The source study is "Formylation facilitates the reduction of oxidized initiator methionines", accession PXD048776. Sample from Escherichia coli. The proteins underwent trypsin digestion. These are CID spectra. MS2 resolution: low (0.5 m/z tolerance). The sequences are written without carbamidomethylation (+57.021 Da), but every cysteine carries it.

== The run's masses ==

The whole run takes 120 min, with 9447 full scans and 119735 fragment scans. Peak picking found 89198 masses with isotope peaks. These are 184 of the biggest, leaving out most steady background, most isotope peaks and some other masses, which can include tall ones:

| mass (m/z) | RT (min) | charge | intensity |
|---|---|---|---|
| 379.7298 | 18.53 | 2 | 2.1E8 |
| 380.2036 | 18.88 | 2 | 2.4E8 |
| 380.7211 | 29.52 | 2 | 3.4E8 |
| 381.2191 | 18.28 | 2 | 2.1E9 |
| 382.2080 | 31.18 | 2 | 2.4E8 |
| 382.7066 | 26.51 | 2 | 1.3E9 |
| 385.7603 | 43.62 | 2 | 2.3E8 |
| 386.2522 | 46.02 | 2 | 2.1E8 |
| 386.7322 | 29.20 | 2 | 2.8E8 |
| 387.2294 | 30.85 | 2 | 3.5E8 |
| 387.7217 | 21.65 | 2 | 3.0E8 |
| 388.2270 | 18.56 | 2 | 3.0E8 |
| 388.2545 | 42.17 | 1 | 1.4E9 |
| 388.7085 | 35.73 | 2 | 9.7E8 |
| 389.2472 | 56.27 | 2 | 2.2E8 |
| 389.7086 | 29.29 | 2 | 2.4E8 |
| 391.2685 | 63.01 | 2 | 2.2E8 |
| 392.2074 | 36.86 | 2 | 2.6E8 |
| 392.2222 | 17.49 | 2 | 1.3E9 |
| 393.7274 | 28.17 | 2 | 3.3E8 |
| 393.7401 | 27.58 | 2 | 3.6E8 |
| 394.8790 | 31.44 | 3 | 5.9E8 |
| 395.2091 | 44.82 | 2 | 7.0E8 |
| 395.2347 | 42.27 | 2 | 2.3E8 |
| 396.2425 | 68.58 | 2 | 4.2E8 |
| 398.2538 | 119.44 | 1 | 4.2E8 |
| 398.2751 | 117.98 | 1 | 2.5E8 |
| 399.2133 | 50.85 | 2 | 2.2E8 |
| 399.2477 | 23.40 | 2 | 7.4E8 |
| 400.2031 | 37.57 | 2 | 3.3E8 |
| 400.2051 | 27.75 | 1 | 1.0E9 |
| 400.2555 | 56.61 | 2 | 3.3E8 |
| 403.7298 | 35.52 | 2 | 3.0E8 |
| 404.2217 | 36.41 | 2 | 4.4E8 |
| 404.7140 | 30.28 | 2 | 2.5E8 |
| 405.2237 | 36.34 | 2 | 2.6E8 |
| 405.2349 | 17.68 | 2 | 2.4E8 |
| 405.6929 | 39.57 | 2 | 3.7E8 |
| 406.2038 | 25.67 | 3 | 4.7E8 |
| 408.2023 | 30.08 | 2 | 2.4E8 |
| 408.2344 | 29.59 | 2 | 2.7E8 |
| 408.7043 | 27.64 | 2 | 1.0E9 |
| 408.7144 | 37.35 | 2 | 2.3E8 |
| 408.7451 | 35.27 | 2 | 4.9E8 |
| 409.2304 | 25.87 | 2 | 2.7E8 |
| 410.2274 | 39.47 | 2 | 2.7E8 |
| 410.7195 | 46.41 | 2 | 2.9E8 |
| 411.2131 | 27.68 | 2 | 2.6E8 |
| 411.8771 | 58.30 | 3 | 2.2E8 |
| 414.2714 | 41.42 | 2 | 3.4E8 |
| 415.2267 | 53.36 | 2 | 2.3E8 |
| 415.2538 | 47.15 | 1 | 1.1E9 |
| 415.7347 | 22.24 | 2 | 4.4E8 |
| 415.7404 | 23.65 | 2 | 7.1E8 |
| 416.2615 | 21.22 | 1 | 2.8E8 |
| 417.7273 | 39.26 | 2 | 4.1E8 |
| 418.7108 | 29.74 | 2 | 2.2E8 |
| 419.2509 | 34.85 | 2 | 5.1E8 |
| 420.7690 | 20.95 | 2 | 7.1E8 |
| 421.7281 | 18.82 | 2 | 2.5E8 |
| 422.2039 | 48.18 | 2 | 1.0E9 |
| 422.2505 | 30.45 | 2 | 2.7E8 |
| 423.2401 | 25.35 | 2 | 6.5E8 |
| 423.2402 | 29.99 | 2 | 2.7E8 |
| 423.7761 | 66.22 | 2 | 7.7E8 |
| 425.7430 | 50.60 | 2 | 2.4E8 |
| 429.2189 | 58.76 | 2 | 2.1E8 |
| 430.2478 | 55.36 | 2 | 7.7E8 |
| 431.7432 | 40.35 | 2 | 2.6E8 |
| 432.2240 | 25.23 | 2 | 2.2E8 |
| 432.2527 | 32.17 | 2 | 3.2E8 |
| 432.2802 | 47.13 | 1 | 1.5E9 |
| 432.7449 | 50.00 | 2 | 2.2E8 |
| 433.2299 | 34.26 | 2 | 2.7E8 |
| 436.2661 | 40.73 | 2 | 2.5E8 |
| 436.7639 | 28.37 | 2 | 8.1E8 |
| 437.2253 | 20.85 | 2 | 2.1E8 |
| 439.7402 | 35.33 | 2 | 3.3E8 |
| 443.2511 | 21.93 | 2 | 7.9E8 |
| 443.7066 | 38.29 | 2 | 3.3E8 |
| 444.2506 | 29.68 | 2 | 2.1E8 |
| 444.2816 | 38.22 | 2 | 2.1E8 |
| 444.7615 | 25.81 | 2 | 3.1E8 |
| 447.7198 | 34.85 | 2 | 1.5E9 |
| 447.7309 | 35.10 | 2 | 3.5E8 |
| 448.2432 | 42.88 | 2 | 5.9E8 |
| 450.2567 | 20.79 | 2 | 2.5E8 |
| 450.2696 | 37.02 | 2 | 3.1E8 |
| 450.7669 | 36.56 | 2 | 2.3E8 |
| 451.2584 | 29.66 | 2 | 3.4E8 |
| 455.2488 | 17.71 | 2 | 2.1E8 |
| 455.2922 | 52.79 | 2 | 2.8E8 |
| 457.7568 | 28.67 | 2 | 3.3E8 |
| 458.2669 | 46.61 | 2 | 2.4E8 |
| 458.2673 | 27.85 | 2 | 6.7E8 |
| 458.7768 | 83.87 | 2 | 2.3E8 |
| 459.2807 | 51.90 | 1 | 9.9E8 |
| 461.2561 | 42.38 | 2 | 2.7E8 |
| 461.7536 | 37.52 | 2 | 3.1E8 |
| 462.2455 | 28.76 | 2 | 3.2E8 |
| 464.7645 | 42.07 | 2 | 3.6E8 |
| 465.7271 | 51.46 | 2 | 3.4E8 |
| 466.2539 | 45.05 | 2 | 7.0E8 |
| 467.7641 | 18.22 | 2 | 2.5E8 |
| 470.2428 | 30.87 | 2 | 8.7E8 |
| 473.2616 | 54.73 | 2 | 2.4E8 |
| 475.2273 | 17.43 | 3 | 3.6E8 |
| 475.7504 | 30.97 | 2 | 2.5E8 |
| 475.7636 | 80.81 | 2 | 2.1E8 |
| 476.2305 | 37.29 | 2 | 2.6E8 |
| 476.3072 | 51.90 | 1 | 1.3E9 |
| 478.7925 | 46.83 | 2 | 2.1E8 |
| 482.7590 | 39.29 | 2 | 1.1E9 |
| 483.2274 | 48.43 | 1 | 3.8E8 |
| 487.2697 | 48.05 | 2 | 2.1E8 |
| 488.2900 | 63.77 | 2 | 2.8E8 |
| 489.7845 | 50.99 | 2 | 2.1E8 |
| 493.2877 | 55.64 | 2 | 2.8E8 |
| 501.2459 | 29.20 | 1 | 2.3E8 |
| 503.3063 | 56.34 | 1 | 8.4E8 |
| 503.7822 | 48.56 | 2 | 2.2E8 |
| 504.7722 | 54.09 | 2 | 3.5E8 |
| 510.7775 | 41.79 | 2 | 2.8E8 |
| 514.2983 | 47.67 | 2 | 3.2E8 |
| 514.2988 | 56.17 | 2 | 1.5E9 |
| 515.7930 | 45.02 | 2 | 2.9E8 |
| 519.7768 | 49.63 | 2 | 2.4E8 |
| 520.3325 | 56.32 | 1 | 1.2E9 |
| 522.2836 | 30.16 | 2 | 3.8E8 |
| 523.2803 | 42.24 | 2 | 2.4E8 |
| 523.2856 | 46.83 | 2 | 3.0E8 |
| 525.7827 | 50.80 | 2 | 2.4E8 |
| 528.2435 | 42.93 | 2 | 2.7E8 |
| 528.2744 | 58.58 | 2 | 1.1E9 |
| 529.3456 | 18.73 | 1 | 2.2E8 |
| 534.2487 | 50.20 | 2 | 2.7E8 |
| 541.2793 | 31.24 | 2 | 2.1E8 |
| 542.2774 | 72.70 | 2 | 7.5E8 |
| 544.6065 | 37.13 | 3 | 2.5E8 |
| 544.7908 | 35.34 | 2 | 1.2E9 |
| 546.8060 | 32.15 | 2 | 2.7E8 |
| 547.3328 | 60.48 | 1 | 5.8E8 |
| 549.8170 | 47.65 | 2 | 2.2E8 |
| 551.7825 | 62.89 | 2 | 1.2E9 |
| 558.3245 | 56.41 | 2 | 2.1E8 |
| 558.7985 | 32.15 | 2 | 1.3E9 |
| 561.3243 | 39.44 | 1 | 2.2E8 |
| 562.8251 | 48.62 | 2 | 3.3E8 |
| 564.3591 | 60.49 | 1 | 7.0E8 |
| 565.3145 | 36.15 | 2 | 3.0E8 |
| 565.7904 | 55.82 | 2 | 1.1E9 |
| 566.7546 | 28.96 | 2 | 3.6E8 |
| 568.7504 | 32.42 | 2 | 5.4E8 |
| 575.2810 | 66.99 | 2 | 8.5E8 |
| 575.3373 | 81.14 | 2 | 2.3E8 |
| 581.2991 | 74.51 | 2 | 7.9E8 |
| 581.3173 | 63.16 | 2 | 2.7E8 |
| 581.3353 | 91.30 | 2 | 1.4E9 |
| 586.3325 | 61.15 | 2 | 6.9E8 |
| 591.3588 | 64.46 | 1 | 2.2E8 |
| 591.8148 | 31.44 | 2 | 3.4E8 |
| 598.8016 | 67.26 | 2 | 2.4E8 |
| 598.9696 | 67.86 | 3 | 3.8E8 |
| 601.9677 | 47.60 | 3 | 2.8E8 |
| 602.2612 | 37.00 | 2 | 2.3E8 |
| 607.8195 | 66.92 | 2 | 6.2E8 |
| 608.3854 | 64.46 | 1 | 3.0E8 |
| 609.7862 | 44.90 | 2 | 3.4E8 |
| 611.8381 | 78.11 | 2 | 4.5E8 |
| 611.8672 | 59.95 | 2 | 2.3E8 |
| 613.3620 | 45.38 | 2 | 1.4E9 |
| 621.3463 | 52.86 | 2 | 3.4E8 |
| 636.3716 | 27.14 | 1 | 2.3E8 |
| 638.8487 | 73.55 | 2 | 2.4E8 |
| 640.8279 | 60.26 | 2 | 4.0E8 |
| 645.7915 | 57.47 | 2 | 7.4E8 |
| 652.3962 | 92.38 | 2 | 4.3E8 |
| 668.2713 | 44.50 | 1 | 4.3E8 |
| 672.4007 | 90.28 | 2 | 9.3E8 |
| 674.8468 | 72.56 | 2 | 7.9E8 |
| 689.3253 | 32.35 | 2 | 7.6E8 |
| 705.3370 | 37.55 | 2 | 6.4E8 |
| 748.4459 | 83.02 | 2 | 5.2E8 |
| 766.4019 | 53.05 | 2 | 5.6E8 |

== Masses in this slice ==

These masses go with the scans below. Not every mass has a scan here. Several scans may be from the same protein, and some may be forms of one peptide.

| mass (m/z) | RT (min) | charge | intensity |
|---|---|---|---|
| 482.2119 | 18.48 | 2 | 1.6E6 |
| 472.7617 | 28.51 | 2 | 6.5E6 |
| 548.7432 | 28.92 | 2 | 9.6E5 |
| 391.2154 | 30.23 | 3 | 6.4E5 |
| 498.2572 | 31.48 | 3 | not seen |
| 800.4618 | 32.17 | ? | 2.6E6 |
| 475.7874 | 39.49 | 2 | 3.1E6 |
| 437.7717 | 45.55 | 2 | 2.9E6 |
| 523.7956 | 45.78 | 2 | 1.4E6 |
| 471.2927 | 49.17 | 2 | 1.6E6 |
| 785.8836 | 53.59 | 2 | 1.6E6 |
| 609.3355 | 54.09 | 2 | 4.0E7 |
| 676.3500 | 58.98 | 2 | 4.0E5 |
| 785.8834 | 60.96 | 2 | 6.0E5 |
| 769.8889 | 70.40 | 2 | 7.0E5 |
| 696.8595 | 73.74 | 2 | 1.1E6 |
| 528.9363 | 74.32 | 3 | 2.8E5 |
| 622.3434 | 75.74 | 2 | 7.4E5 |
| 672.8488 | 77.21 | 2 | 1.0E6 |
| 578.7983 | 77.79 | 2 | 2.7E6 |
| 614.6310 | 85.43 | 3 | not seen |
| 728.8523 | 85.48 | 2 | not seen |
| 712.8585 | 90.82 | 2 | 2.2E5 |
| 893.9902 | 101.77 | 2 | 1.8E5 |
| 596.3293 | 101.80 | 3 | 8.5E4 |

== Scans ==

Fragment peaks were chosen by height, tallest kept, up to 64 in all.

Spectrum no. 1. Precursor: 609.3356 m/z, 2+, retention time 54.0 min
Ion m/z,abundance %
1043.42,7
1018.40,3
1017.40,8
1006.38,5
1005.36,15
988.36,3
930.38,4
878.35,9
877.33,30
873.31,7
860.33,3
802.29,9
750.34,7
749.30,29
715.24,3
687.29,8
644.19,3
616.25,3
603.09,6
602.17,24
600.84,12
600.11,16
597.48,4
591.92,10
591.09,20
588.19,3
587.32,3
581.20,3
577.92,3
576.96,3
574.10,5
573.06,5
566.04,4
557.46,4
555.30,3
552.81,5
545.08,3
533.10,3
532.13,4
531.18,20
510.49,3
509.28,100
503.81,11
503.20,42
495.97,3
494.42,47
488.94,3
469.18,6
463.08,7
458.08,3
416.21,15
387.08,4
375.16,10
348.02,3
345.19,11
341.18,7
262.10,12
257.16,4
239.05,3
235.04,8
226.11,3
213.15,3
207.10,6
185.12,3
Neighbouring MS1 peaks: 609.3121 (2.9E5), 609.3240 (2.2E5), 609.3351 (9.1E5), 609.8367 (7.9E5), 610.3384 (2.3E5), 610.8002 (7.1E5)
Putative peptide: LVQQFADAGIR
ID confidence: 99%
Protein: Translation initiation factor IF-2 (infB, P0A706)
Ions assigned:
185.12 a2
213.15 b2
341.18 b3
345.19 y3
375.16 y7^2+
416.21 y4
469.18 b4
494.42 y9-H2O^2+
503.20 y9^2+
531.18 y5
532.13 y5 13C
552.81 y10^2+
600.11 prec-H2O^2+
602.17 y6
603.09 y6 13C
616.25 b5
687.29 b6
749.30 y7
750.34 y7 13C
802.29 b7
860.33 y8-NH3
873.31 b8
877.33 y8
878.35 y8 13C
930.38 b9
988.36 y9-NH3
1005.36 y9
1006.38 y9 13C
1043.42 b10

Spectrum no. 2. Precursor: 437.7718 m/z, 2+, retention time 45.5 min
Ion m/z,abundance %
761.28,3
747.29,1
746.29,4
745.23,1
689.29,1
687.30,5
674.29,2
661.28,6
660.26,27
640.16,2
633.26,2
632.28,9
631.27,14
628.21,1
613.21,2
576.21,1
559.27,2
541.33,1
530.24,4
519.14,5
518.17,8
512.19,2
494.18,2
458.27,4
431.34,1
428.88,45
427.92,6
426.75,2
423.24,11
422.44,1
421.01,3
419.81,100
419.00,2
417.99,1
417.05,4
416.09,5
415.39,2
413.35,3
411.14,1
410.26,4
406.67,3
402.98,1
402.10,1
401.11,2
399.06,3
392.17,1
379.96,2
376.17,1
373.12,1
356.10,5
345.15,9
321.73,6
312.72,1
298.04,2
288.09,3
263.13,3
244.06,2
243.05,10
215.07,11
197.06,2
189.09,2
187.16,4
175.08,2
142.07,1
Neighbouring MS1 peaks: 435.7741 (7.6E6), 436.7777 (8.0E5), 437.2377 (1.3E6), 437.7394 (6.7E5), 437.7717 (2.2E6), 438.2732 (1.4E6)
Putative peptide: ITTTIGLR
ID confidence: 99%
Protein: Low conductance mechanosensitive channel YnaI (ynaI, P0AEB6)
Ions assigned:
187.16 a2
215.07 b2
298.04 b3-H2O
345.15 y3
399.06 b4-H2O
428.88 prec-H2O^2+
458.27 y4
530.24 b5
660.26 y6
661.28 y6 13C
761.28 y7

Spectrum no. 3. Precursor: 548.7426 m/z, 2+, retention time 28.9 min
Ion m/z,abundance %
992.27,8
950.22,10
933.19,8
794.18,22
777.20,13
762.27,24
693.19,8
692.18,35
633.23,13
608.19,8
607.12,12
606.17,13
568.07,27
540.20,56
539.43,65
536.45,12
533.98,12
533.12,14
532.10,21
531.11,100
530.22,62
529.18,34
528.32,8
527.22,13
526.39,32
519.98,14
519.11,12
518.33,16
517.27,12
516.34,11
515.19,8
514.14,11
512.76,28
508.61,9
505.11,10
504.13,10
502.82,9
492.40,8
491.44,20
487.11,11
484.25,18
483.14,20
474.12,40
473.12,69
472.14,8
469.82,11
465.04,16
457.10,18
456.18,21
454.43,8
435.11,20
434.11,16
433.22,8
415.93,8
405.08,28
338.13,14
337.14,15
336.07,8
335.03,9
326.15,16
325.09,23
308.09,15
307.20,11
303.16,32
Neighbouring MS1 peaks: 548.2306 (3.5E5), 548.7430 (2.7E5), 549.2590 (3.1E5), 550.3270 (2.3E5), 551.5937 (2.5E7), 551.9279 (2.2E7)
Putative peptide: NGM[Dioxidation]ECGIGVK
ID confidence: 90%
Protein: Translation initiation factor IF-2 (infB, P0A706)
Ions assigned:
303.16 y3
335.03 b3
415.93 y4
473.12 y5
539.43 prec-H2O^2+
606.17 b5-H2O
633.23 y6
762.27 y7
777.20 b7-NH3
794.18 b7
933.19 b9-NH3
950.22 b9

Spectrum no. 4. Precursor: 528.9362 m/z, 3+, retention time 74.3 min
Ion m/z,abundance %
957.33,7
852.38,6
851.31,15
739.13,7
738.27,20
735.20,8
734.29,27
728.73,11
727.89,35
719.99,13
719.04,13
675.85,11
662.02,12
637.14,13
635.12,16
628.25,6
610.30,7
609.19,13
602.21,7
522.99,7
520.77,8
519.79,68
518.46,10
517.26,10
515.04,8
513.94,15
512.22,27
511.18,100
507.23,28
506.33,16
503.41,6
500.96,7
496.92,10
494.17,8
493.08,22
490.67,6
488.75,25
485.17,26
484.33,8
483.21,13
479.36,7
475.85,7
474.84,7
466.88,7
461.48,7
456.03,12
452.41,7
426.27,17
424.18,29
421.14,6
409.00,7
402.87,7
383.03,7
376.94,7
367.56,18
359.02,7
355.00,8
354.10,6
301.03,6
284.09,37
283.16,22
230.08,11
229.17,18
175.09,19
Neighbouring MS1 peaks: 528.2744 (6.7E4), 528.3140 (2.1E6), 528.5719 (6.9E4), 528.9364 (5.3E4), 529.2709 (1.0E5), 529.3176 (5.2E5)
Putative peptide: KGM[Dioxidation]ASGAVIESFLDK
ID confidence: 85%
Protein: Translation initiation factor IF-2 (infB, P0A706)
Ions assigned:
175.09 b3^2+
367.56 b8^2+
424.18 b9^2+
426.27 y7^2+
475.85 y8^2+
488.75 b10^2+
507.23 b5
511.18 y9^2+
609.19 y5
610.30 y5 13C
635.12 b7
719.99 b14^2+ or y14-H2O^2+
734.29 b8
735.20 b8 13C
738.27 y6
739.13 y6 13C
851.31 y7
852.38 y7 13C

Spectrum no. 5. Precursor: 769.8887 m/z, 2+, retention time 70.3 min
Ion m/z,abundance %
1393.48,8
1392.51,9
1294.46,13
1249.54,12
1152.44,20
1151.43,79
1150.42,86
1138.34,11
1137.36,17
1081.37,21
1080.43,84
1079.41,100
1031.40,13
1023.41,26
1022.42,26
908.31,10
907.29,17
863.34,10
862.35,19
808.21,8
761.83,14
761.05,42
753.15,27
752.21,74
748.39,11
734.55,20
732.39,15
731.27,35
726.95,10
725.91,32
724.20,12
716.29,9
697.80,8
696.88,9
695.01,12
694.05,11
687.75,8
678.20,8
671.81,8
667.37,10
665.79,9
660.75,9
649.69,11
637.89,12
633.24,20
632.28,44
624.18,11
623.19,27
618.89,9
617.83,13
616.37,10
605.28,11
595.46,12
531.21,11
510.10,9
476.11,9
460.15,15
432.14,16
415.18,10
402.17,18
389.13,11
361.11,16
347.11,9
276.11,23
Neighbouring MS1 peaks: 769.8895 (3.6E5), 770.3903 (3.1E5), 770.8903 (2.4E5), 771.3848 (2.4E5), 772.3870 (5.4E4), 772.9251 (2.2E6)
Putative peptide: FGAIAGCMVTEGVVK
ID confidence: 99%
Protein: Translation initiation factor IF-2 (infB, P0A706)
Ions assigned:
276.11 b3
361.11 a4
389.13 b4
402.17 y4
432.14 a5
460.15 b5
531.21 y5
632.28 y6
633.24 y6 13C
731.27 y7
732.39 y7 13C
761.05 prec-H2O^2+
808.21 b8
862.35 y8
863.34 y8 13C
907.29 b9
908.31 b9 13C
1022.42 y9
1079.41 y10
1080.43 y10 13C
1137.36 b11
1138.34 b11 13C
1150.42 y11
1151.43 y11 13C
1392.51 b14
1393.48 b14 13C

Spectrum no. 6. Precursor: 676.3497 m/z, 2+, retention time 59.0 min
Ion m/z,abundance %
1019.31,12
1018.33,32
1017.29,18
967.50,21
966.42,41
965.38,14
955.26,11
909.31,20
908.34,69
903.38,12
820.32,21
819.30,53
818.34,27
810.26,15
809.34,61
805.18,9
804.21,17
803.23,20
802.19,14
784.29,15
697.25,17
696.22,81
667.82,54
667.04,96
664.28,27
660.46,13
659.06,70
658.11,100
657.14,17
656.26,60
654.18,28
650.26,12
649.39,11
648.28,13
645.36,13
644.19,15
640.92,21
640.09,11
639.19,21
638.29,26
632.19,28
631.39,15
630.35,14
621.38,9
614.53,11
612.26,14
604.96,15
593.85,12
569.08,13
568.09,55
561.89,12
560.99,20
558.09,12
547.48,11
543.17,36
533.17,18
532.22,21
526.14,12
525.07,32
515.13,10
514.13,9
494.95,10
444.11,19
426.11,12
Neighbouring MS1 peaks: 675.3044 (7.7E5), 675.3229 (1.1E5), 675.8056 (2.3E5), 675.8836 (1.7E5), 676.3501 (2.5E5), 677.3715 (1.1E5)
Putative peptide: ETNVVLKPGM[Oxidation]TF
ID confidence: 75%
Other possibilities: ETNVVLKP[Oxidation]GMTF [25%]
The peaks do not settle the modification site.
Protein: Methionine aminopeptidase (map, P0AE20)
Ions assigned, taking the likeliest candidate:
426.11 b4-H2O
444.11 b4
543.17 b5
568.09 y5
569.08 y5 13C
638.29 b6-H2O
656.26 b6
657.14 b6 13C
667.04 prec-H2O^2+
696.22 y6
697.25 y6 13C
784.29 b7
809.34 y7
810.26 y7 13C
908.34 y8
909.31 y8 13C

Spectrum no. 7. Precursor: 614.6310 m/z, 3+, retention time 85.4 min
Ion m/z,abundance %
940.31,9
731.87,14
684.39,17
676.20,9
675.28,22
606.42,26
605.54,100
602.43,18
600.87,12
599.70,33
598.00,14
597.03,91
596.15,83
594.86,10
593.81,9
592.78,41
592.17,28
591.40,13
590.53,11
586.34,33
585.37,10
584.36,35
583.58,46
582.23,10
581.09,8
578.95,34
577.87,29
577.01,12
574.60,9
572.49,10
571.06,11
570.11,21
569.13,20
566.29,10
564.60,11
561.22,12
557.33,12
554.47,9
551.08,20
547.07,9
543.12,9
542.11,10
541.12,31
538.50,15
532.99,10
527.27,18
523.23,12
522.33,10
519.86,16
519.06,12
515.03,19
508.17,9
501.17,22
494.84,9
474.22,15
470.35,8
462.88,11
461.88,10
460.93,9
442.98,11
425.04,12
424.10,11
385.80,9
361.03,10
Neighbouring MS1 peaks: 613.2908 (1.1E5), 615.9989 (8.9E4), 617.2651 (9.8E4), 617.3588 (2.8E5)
Putative peptide: none found

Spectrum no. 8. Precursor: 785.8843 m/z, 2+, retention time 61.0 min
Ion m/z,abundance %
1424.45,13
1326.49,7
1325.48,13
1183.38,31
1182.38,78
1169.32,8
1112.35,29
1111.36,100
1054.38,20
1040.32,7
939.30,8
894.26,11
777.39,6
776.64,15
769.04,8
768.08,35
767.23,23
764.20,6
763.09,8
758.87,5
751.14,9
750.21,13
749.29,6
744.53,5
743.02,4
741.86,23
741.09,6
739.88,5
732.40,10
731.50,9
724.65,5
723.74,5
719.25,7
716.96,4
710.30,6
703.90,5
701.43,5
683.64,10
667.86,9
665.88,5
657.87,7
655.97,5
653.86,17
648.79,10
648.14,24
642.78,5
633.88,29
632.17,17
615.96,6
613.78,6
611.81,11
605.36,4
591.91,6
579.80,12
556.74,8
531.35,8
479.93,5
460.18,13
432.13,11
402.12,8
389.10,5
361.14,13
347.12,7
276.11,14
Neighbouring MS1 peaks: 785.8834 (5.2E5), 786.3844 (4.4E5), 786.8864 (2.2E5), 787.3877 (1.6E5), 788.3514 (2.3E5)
Relative to scan 5, this peptide measures about 31.99 Da heavier. The peaks in common include scan 5's b3, b4, b5, y4, y5, y6 and y7. Shifted by that mass: that scan's b9 to 939.30, b11 to 1169.32, b14 to 1424.45, y8 to 894.26, y9 to 1054.38.
Putative peptide: FGAIAGCM[Dioxidation]VTEGVVK
ID confidence: 90%
Protein: Translation initiation factor IF-2 (infB, P0A706)
Ions assigned:
276.11 b3
361.14 a4
389.10 b4
402.12 y4
432.13 a5
460.18 b5
531.35 y5
591.91 y11^2+
632.17 y6
648.14 y12^2+
683.64 y13^2+
731.50 y7
776.64 prec-H2O^2+
894.26 y8
939.30 b9
1040.32 b10
1054.38 y9
1111.36 y10
1112.35 y10 13C
1169.32 b11
1182.38 y11
1183.38 y11 13C
1325.48 b13
1326.49 b13 13C
1424.45 b14

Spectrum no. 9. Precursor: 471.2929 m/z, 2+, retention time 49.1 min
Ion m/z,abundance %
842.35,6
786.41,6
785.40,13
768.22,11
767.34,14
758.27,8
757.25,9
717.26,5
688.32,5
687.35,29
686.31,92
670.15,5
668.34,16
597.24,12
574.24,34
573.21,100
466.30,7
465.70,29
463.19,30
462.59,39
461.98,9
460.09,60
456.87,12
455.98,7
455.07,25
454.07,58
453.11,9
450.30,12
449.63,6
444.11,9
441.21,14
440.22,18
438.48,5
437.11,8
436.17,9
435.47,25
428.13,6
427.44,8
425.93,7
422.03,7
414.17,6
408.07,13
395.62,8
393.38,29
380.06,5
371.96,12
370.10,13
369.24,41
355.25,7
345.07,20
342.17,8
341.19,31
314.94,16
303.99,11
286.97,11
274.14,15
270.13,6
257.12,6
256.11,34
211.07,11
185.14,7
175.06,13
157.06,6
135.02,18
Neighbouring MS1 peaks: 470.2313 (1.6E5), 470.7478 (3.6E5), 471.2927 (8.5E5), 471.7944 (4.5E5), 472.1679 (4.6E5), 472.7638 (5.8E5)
Putative peptide: VGVIVEAVR
ID confidence: 99%
Protein: Low conductance mechanosensitive channel YnaI (ynaI, P0AEB6)
Ions assigned:
175.06 y1
256.11 b3
274.14 y2
345.07 y3
369.24 b4
370.10 b4 13C
393.38 y7^2+
440.22 a5
450.30 b5-H2O
462.59 prec-H2O^2+
463.19 prec-NH3^2+
573.21 y5
574.24 y5 13C
597.24 b6
668.34 b7
686.31 y6
687.35 y6 13C
767.34 b8
785.40 y7
786.41 y7 13C
842.35 y8

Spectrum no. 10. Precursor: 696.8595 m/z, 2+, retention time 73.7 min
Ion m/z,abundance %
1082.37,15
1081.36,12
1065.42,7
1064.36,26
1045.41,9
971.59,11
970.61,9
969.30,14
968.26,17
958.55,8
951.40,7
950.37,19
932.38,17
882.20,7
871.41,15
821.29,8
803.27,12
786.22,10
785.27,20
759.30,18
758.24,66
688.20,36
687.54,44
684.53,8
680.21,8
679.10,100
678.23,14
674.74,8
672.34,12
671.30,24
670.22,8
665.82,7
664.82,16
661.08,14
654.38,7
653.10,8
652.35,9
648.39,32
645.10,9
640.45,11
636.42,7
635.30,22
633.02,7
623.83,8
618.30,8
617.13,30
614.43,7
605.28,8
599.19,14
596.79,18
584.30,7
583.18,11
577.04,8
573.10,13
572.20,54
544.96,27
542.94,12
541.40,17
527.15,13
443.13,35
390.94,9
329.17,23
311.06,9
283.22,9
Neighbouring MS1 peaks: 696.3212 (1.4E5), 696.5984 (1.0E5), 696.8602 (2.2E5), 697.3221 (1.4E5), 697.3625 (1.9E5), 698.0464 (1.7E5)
Putative peptide: SLFSSISVENPGR
ID confidence: 99%
Protein: Low conductance mechanosensitive channel YnaI (ynaI, P0AEB6)
Ions assigned:
311.06 y3-H2O
329.17 y3
443.13 y4
572.20 y5
573.10 y5 13C
596.79 y11^2+
635.30 b6
636.42 b6 13C
654.38 y6-NH3
671.30 y6
672.34 y6 13C
687.54 prec-H2O^2+
758.24 y7
759.30 y7 13C
803.27 b8-H2O
821.29 b8
871.41 y8
932.38 b9-H2O
950.37 b9
951.40 b9 13C
958.55 y9
1045.41 y10
1064.36 b10
1065.42 b10 13C

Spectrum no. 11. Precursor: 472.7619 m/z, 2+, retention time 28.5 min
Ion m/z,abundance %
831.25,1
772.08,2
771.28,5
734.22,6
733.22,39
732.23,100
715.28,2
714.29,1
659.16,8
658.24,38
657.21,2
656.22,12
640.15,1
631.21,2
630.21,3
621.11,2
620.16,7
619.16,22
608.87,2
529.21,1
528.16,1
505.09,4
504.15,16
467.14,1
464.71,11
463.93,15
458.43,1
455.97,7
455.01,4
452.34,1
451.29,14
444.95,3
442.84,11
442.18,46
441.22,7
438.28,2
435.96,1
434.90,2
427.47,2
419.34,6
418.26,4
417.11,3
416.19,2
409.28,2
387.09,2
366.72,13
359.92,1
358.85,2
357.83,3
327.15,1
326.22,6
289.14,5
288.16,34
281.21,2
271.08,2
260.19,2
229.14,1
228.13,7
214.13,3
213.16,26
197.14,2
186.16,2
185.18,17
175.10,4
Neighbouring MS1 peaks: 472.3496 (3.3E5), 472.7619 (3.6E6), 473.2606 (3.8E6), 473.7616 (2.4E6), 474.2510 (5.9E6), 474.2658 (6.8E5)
Putative peptide: IVIDSQNR
ID confidence: 99%
Protein: Riboflavin biosynthesis protein RibD (ribD, P25539)
Ions assigned:
175.10 y1
185.18 a2
213.16 b2
271.08 y2-H2O
289.14 y2
326.22 b3
366.72 y6^2+
417.11 y3
441.22 b4
463.93 prec-H2O^2+
504.15 y4
505.09 y4 13C
619.16 y5
620.16 y5 13C
656.22 b6
657.21 b6 13C
732.23 y6
733.22 y6 13C

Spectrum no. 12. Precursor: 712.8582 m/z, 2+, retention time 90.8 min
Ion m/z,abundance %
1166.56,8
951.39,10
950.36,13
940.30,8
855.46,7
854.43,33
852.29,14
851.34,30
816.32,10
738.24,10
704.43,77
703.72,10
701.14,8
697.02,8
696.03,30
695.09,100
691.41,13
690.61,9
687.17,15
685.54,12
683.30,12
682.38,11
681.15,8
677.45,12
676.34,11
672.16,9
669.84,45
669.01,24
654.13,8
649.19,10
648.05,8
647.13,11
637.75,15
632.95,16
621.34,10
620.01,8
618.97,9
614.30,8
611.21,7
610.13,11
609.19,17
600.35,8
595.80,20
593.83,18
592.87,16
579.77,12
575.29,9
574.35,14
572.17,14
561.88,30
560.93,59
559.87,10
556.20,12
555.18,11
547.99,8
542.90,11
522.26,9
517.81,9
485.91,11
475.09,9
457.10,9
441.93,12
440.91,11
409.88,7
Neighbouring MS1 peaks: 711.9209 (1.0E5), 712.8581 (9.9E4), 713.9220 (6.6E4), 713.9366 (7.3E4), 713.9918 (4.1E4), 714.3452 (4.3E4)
Compared with scan 4, this peptide measures about 160.08 Da lighter. Shared peaks include that scan's y5, y6 and y7. Shifted by that mass: scan 4's b7 to 475.09 (b6 here).
Putative peptide: GMASGAVIESFLDK
ID confidence: 90%
Protein: Translation initiation factor IF-2 (infB, P0A706)
Ions assigned:
457.10 b6-H2O
475.09 b6
522.26 y4
556.20 b7-H2O
609.19 y5
687.17 b8
703.72 prec-H2O^2+
738.24 y6
816.32 b9
851.34 y7
852.29 y7 13C
950.36 y8
951.39 y8 13C

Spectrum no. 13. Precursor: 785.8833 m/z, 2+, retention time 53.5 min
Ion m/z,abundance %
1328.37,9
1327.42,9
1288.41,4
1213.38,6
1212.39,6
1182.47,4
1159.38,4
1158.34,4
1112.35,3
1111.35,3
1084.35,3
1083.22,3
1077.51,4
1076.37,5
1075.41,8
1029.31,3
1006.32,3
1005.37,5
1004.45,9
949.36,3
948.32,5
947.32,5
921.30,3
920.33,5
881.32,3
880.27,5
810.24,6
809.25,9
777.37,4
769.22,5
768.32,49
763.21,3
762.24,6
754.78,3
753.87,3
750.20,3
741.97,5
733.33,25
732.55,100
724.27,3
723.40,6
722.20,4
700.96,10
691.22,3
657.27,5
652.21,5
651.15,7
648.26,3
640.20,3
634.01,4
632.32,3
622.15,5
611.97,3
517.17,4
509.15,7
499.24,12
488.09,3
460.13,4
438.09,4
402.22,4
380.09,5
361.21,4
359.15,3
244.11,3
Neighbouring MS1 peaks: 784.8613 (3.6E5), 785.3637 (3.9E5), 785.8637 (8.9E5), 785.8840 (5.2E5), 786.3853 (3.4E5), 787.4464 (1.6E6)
Putative peptide: FGAIAGCM[Dioxidation]VTEGVVK
ID confidence: 40%
Protein: Translation initiation factor IF-2 (infB, P0A706), if the peptide is right
Ions assigned:
361.21 a4
402.22 y4
460.13 b5
499.24 b6-H2O
517.17 b6
632.32 y6
1182.47 y11

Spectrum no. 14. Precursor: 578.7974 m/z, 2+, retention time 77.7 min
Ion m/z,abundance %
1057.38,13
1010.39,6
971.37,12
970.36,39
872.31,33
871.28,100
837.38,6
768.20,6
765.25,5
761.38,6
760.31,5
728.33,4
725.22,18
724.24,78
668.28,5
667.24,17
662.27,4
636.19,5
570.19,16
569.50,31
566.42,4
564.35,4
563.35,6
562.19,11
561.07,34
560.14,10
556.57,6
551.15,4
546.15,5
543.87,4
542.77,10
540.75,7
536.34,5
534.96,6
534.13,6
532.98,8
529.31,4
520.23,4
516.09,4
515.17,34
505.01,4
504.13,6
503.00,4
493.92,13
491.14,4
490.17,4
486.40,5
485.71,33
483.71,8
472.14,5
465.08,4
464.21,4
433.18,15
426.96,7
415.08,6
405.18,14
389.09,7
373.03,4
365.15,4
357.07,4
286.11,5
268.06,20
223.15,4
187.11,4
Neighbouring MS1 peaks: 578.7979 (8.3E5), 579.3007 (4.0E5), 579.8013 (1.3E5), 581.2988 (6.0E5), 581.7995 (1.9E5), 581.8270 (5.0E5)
Putative peptide: VSVFGYDLEK
ID confidence: 99%
Protein: Uncharacterized ABC transporter ATP-binding protein YadG (yadG, P36879)
Ions assigned:
187.11 b2
268.06 b3-H2O
286.11 b3
389.09 y3
405.18 a4
415.08 b4-H2O
433.18 b4
472.14 b5-H2O
485.71 y8^2+
490.17 b5
504.13 y4
569.50 prec-H2O^2+
667.24 y5
668.28 y5 13C
724.24 y6
725.22 y6 13C
768.20 b7
871.28 y7
872.31 y7 13C
970.36 y8
971.37 y8 13C
1010.39 b9
1057.38 y9

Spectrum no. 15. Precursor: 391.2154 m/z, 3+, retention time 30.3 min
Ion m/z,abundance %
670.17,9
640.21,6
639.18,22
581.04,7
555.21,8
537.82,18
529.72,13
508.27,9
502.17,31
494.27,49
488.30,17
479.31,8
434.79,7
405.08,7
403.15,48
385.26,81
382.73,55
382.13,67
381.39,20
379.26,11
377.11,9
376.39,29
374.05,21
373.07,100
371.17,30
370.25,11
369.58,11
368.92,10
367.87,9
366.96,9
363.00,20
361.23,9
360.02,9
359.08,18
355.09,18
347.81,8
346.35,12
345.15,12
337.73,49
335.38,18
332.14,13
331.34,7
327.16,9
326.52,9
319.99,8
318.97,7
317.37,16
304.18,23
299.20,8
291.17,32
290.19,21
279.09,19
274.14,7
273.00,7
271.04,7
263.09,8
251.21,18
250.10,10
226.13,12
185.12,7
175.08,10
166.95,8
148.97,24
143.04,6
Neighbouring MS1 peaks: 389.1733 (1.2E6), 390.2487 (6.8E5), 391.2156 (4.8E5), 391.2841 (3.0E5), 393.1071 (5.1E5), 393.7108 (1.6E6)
Putative peptide: DAALIGEVVER
ID confidence: 98%
Protein: Carbamoyl dehydratase HypE (hypE, P24193)
Ions assigned:
175.08 y1
271.04 b6^2+
304.18 y2
371.17 b4
403.15 y3
434.79 b9^2+
502.17 y4
670.17 b7

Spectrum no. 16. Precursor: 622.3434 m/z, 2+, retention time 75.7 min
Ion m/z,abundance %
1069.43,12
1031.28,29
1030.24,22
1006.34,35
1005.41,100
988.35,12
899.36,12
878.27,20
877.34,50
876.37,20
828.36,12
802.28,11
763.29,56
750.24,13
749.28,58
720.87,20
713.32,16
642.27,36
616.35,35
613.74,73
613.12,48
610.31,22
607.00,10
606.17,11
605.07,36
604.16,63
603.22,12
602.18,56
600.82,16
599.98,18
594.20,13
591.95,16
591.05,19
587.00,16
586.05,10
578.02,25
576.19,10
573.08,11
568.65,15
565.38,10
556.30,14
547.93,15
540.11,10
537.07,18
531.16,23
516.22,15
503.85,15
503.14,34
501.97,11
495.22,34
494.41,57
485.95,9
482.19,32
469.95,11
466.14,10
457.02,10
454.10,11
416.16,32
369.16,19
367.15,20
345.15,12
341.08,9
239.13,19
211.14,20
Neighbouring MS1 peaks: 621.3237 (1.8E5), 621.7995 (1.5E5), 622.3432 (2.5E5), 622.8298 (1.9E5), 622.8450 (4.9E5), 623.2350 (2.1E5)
Compared with scan 1, this peptide measures about 26.02 Da heavier. The peaks in common include that scan's y3, y4, y5, y6, y7, y8, y9 and y9^2+. Shifted by that mass: that scan's b2 to 239.13, b3 to 367.15, b5 to 642.27, b6 to 713.32, b7 to 828.36.
Putative peptide: [Delta:H(2)C(2)]-LVQQFADAGIR
ID confidence: 80%
Protein: Translation initiation factor IF-2 (infB, P0A706), if the peptide is right
Ions assigned:
211.14 a2
239.13 b2
345.15 y3
367.15 b3
416.16 y4
503.14 y9^2+
531.16 y5
602.18 y6
603.22 y6 13C
613.12 prec-H2O^2+
642.27 b5
713.32 b6
749.28 y7
750.24 y7 13C
828.36 b7
877.34 y8
878.27 y8 13C
899.36 b8
988.35 y9-NH3
1005.41 y9
1006.34 y9 13C
1069.43 b10

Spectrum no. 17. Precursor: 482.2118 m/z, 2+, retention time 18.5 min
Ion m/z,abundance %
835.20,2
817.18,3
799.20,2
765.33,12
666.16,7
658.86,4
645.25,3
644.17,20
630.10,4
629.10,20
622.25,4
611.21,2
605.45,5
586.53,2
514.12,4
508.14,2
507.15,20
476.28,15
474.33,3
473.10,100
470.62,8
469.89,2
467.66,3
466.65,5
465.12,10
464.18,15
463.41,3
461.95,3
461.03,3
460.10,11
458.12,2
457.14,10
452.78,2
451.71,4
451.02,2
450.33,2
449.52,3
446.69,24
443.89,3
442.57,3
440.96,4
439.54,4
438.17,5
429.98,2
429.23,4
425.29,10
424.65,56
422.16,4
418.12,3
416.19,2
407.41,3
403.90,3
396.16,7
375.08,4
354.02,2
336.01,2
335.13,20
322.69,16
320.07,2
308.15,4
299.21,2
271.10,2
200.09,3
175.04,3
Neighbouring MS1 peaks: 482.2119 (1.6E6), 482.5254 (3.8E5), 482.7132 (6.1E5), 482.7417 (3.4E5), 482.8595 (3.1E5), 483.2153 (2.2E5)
Putative peptide: DGFHGDTSK
ID confidence: 99%
Protein: Methionine aminopeptidase (map, P0AE20)
Ions assigned:
320.07 b3
322.69 y6^2+
335.13 y3
424.65 y8^2+
457.14 b4
458.12 b4 13C
473.10 prec-H2O^2+
507.15 y5
508.14 y5 13C
514.12 b5
611.21 b6-H2O
629.10 b6
630.10 b6 13C
644.17 y6
645.25 y6 13C
799.20 b8-H2O
817.18 b8

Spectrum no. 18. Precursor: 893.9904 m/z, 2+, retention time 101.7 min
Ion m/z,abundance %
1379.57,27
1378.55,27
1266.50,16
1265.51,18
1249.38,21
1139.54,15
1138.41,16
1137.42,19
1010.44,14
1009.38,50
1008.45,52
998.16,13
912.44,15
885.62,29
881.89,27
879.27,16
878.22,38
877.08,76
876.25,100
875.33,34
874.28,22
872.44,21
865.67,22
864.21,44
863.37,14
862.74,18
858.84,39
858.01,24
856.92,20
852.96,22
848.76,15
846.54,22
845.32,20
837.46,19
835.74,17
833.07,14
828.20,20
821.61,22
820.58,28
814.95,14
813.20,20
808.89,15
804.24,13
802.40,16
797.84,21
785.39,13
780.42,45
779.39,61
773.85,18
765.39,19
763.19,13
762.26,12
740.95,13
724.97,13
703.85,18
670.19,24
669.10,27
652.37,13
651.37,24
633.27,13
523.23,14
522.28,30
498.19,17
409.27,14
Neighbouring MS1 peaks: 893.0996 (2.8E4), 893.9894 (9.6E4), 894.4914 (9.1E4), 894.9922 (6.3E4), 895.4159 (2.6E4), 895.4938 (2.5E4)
Putative peptide: PLVVLQEIPEGNFFGK
ID confidence: 85%
Protein: D-alanyl-D-alanine carboxypeptidase DacA (dacA, P0AEB4)
Ions assigned:
409.27 b4
498.19 y4
522.28 b5
633.27 b6-NH3 or y11^2+
779.39 b7
1008.45 y9
1137.42 y10
1138.41 y10 13C
1265.51 y11
1266.50 y11 13C
1378.55 y12
1379.57 y12 13C

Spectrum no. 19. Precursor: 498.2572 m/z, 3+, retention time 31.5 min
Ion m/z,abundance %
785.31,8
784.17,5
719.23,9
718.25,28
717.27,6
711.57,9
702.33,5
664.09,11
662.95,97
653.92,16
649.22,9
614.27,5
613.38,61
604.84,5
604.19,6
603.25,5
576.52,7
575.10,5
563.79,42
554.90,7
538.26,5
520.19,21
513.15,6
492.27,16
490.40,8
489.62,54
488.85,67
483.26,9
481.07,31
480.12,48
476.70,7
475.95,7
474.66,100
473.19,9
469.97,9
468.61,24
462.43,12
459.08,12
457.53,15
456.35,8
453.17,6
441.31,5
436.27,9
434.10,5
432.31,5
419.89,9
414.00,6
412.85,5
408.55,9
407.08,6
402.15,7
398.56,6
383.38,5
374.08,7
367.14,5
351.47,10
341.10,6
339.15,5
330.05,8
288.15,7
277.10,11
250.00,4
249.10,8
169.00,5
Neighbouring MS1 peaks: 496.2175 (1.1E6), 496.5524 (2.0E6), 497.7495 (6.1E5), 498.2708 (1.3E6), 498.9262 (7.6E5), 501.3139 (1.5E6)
Putative peptide: APVVTIM[Oxidation]GH[Oxidation]VDHGK
ID confidence: 85%
Protein: Translation initiation factor IF-2 (infB, P0A706)
Ions assigned:
169.00 b2
341.10 y3
367.14 b4
383.38 y7^2+
456.35 y4
469.97 b9^2+
474.66 y13^3+
492.27 prec-H2O^3+
563.79 y10^2+
613.38 y11^2+
653.92 y12-H2O^2+
662.95 y12^2+
711.57 y13^2+
785.31 b8

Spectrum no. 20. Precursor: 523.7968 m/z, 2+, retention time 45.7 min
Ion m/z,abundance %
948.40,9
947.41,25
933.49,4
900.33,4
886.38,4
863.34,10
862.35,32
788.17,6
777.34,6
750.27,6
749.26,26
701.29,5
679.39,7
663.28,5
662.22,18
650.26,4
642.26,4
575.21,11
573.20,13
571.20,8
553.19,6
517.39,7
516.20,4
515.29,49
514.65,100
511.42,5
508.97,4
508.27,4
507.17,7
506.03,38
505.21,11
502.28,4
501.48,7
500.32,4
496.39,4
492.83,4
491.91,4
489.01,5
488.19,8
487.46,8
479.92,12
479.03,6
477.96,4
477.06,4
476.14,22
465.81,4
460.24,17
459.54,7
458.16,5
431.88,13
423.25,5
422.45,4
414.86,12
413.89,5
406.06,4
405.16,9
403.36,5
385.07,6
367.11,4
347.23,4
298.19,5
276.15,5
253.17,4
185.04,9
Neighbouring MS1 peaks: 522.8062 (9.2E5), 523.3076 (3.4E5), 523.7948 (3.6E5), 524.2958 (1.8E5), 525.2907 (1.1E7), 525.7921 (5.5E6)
Putative peptide: IALSSVAETR
ID confidence: 99%
Protein: Uncharacterized chaperone protein YegD (yegD, P36928)
Ions assigned:
185.04 b2
276.15 y2
298.19 b3
367.11 b4-H2O
385.07 b4
405.16 y3
406.06 y3 13C
431.88 y8^2+
476.14 y4
477.06 y4 13C
514.65 prec-H2O^2+
553.19 b6-H2O
571.20 b6
575.21 y5
642.26 b7
662.22 y6
663.28 y6 13C
749.26 y7
750.27 y7 13C
862.35 y8
863.34 y8 13C
933.49 y9

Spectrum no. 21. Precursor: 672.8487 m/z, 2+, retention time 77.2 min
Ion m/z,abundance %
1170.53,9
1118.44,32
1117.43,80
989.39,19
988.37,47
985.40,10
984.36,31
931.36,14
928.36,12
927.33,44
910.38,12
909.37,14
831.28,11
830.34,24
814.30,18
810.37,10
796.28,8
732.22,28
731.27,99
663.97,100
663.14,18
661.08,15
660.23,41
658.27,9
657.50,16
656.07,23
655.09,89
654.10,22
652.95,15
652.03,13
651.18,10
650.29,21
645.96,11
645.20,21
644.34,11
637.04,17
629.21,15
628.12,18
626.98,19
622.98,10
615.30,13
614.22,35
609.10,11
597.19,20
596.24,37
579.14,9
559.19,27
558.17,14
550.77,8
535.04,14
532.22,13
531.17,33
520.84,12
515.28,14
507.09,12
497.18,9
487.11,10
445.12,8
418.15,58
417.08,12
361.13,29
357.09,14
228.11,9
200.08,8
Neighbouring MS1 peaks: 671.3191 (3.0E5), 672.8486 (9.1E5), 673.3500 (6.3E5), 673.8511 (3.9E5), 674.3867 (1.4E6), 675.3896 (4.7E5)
Putative peptide: NIEGTVAEIGWR
ID confidence: 99%
Protein: Low conductance mechanosensitive channel YnaI (ynaI, P0AEB6)
Ions assigned:
200.08 a2
228.11 b2
357.09 b3
361.13 y2
418.15 y3
487.11 a5
497.18 b5-H2O
515.28 b5
531.17 y4
532.22 y4 13C
559.19 y10^2+
596.24 b6-H2O
614.22 b6
615.30 b6 13C
660.23 y5
661.08 y5 13C
663.97 prec-H2O^2+
731.27 y6
732.22 y6 13C
796.28 b8-H2O
814.30 b8
830.34 y7
831.28 y7 13C
909.37 b9-H2O
927.33 b9
928.36 b9 13C
931.36 y8
984.36 b10
985.40 b10 13C
988.37 y9
989.39 y9 13C
1117.43 y10
1118.44 y10 13C
1170.53 b11

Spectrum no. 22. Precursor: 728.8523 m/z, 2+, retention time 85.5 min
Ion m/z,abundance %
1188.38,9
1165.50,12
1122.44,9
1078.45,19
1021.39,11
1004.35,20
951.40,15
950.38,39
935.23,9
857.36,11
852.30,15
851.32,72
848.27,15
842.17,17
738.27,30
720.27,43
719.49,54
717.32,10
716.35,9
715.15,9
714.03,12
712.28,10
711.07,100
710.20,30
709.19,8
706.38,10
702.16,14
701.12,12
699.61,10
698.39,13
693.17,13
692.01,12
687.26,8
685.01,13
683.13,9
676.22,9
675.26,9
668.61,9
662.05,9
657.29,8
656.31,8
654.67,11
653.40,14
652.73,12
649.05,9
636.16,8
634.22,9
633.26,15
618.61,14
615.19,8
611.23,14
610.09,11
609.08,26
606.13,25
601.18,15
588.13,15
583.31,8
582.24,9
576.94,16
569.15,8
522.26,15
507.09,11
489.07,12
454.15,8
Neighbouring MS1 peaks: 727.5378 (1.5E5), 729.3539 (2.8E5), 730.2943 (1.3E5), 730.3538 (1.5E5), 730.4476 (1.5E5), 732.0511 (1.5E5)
Compared with scan 12, the neutral mass is about 31.99 Da heavier. Shared peaks include that scan's y4, y5, y6, y7 and y8. Moved by the same mass: that scan's b6 to 507.09, b9 to 848.27.
Putative peptide: GM[Dioxidation]ASGAVIESFLDK
ID confidence: 85%
Protein: Translation initiation factor IF-2 (infB, P0A706)
Ions assigned:
489.07 b6-H2O
507.09 b6
522.26 y4
588.13 b7-H2O
606.13 b7
609.08 y5
610.09 y5 13C
701.12 b8-H2O
719.49 prec-H2O^2+
738.27 y6
848.27 b9
851.32 y7
852.30 y7 13C
935.23 b10
950.38 y8
951.40 y8 13C
1021.39 y9
1078.45 y10
1165.50 y11

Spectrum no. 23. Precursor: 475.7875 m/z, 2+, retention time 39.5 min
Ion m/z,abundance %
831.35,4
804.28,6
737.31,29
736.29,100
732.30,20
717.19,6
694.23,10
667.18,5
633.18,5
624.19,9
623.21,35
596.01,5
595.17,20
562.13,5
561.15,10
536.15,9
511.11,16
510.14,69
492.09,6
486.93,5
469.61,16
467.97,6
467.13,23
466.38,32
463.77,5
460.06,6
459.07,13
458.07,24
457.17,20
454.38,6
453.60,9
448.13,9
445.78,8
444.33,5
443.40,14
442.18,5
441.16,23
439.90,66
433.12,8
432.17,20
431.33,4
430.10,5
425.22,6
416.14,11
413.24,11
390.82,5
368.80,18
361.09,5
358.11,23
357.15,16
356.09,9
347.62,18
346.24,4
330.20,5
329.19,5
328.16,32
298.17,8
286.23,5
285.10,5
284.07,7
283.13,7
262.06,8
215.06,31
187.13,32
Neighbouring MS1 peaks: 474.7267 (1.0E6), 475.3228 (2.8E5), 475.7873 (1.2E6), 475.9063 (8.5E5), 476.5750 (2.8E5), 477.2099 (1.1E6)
Putative peptide: TLLIPEHK
ID confidence: 99%
Protein: Riboflavin biosynthesis protein RibD (ribD, P25539)
Ions assigned:
187.13 a2
215.06 b2
284.07 y2
328.16 b3
368.80 y6^2+
413.24 y3 or a4
425.22 y7^2+
441.16 b4
442.18 b4 13C
466.38 prec-H2O^2+
492.09 y4-H2O
510.14 y4
511.11 y4 13C
623.21 y5
624.19 y5 13C
667.18 b6
736.29 y6
737.31 y6 13C
804.28 b7
831.35 y7-H2O

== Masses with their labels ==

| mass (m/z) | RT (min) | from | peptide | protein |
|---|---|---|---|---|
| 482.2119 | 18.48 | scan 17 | DGFHGDTSK | map |
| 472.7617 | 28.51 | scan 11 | IVIDSQNR | ribD |
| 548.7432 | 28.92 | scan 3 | NGM[Dioxidation]ECGIGVK | infB |
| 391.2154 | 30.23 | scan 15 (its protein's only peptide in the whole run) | DAALIGEVVER | hypE (rests on one peptide) |
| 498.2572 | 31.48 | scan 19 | APVVTIM[Oxidation]GH[Oxidation]VDHGK | infB |
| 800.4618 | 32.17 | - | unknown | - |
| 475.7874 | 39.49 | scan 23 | TLLIPEHK | ribD |
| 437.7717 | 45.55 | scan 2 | ITTTIGLR | ynaI |
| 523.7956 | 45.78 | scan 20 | IALSSVAETR | yegD |
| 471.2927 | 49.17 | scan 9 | VGVIVEAVR | ynaI |
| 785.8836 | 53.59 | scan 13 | FGAIAGCM[Dioxidation]VTEGVVK (only a guess) | infB, if the peptide is right |
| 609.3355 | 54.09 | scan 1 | LVQQFADAGIR | infB |
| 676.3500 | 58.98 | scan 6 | ETNVVLKPGM[Oxidation]TF (site uncertain) | map |
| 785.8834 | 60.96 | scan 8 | FGAIAGCM[Dioxidation]VTEGVVK | infB |
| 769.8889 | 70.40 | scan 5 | FGAIAGCMVTEGVVK | infB |
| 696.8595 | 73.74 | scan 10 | SLFSSISVENPGR | ynaI |
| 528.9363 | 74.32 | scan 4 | KGM[Dioxidation]ASGAVIESFLDK | infB |
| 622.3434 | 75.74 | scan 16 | [Delta:H(2)C(2)]-LVQQFADAGIR (uncertain) | infB, if the peptide is right |
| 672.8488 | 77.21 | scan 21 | NIEGTVAEIGWR | ynaI |
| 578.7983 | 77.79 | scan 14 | VSVFGYDLEK | yadG |
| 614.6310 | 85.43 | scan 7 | unknown | - |
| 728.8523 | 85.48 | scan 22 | GM[Dioxidation]ASGAVIESFLDK | infB |
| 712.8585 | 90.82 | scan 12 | GMASGAVIESFLDK | infB |
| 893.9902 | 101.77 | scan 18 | PLVVLQEIPEGNFFGK | dacA |
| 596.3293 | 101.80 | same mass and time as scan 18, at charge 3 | PLVVLQEIPEGNFFGK | dacA |

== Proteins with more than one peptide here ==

- Scans 1, 3, 4, 5, 8, 12, 19 and 22: 6 peptides of Translation initiation factor IF-2 (infB, P0A706). These scans cover residues 20-30, 391-404, 562-576, 809-823 and 857-866 of its 890 residues. Scans 13 and 16 may belong here too.
- Scans 2, 9, 10 and 21: 4 peptides of Low conductance mechanosensitive channel YnaI (ynaI, P0AEB6). These scans cover residues 191-202, 219-231, 237-244 and 251-259 of its 343 residues.
- Scans 6 and 17: 2 peptides of Methionine aminopeptidase (map, P0AE20). These scans cover residues 103-111 and 190-201 of its 264 residues.
- Scans 11 and 23: 2 peptides of Riboflavin biosynthesis protein RibD (ribD, P25539). These scans cover residues 230-237 and 269-276 of its 367 residues.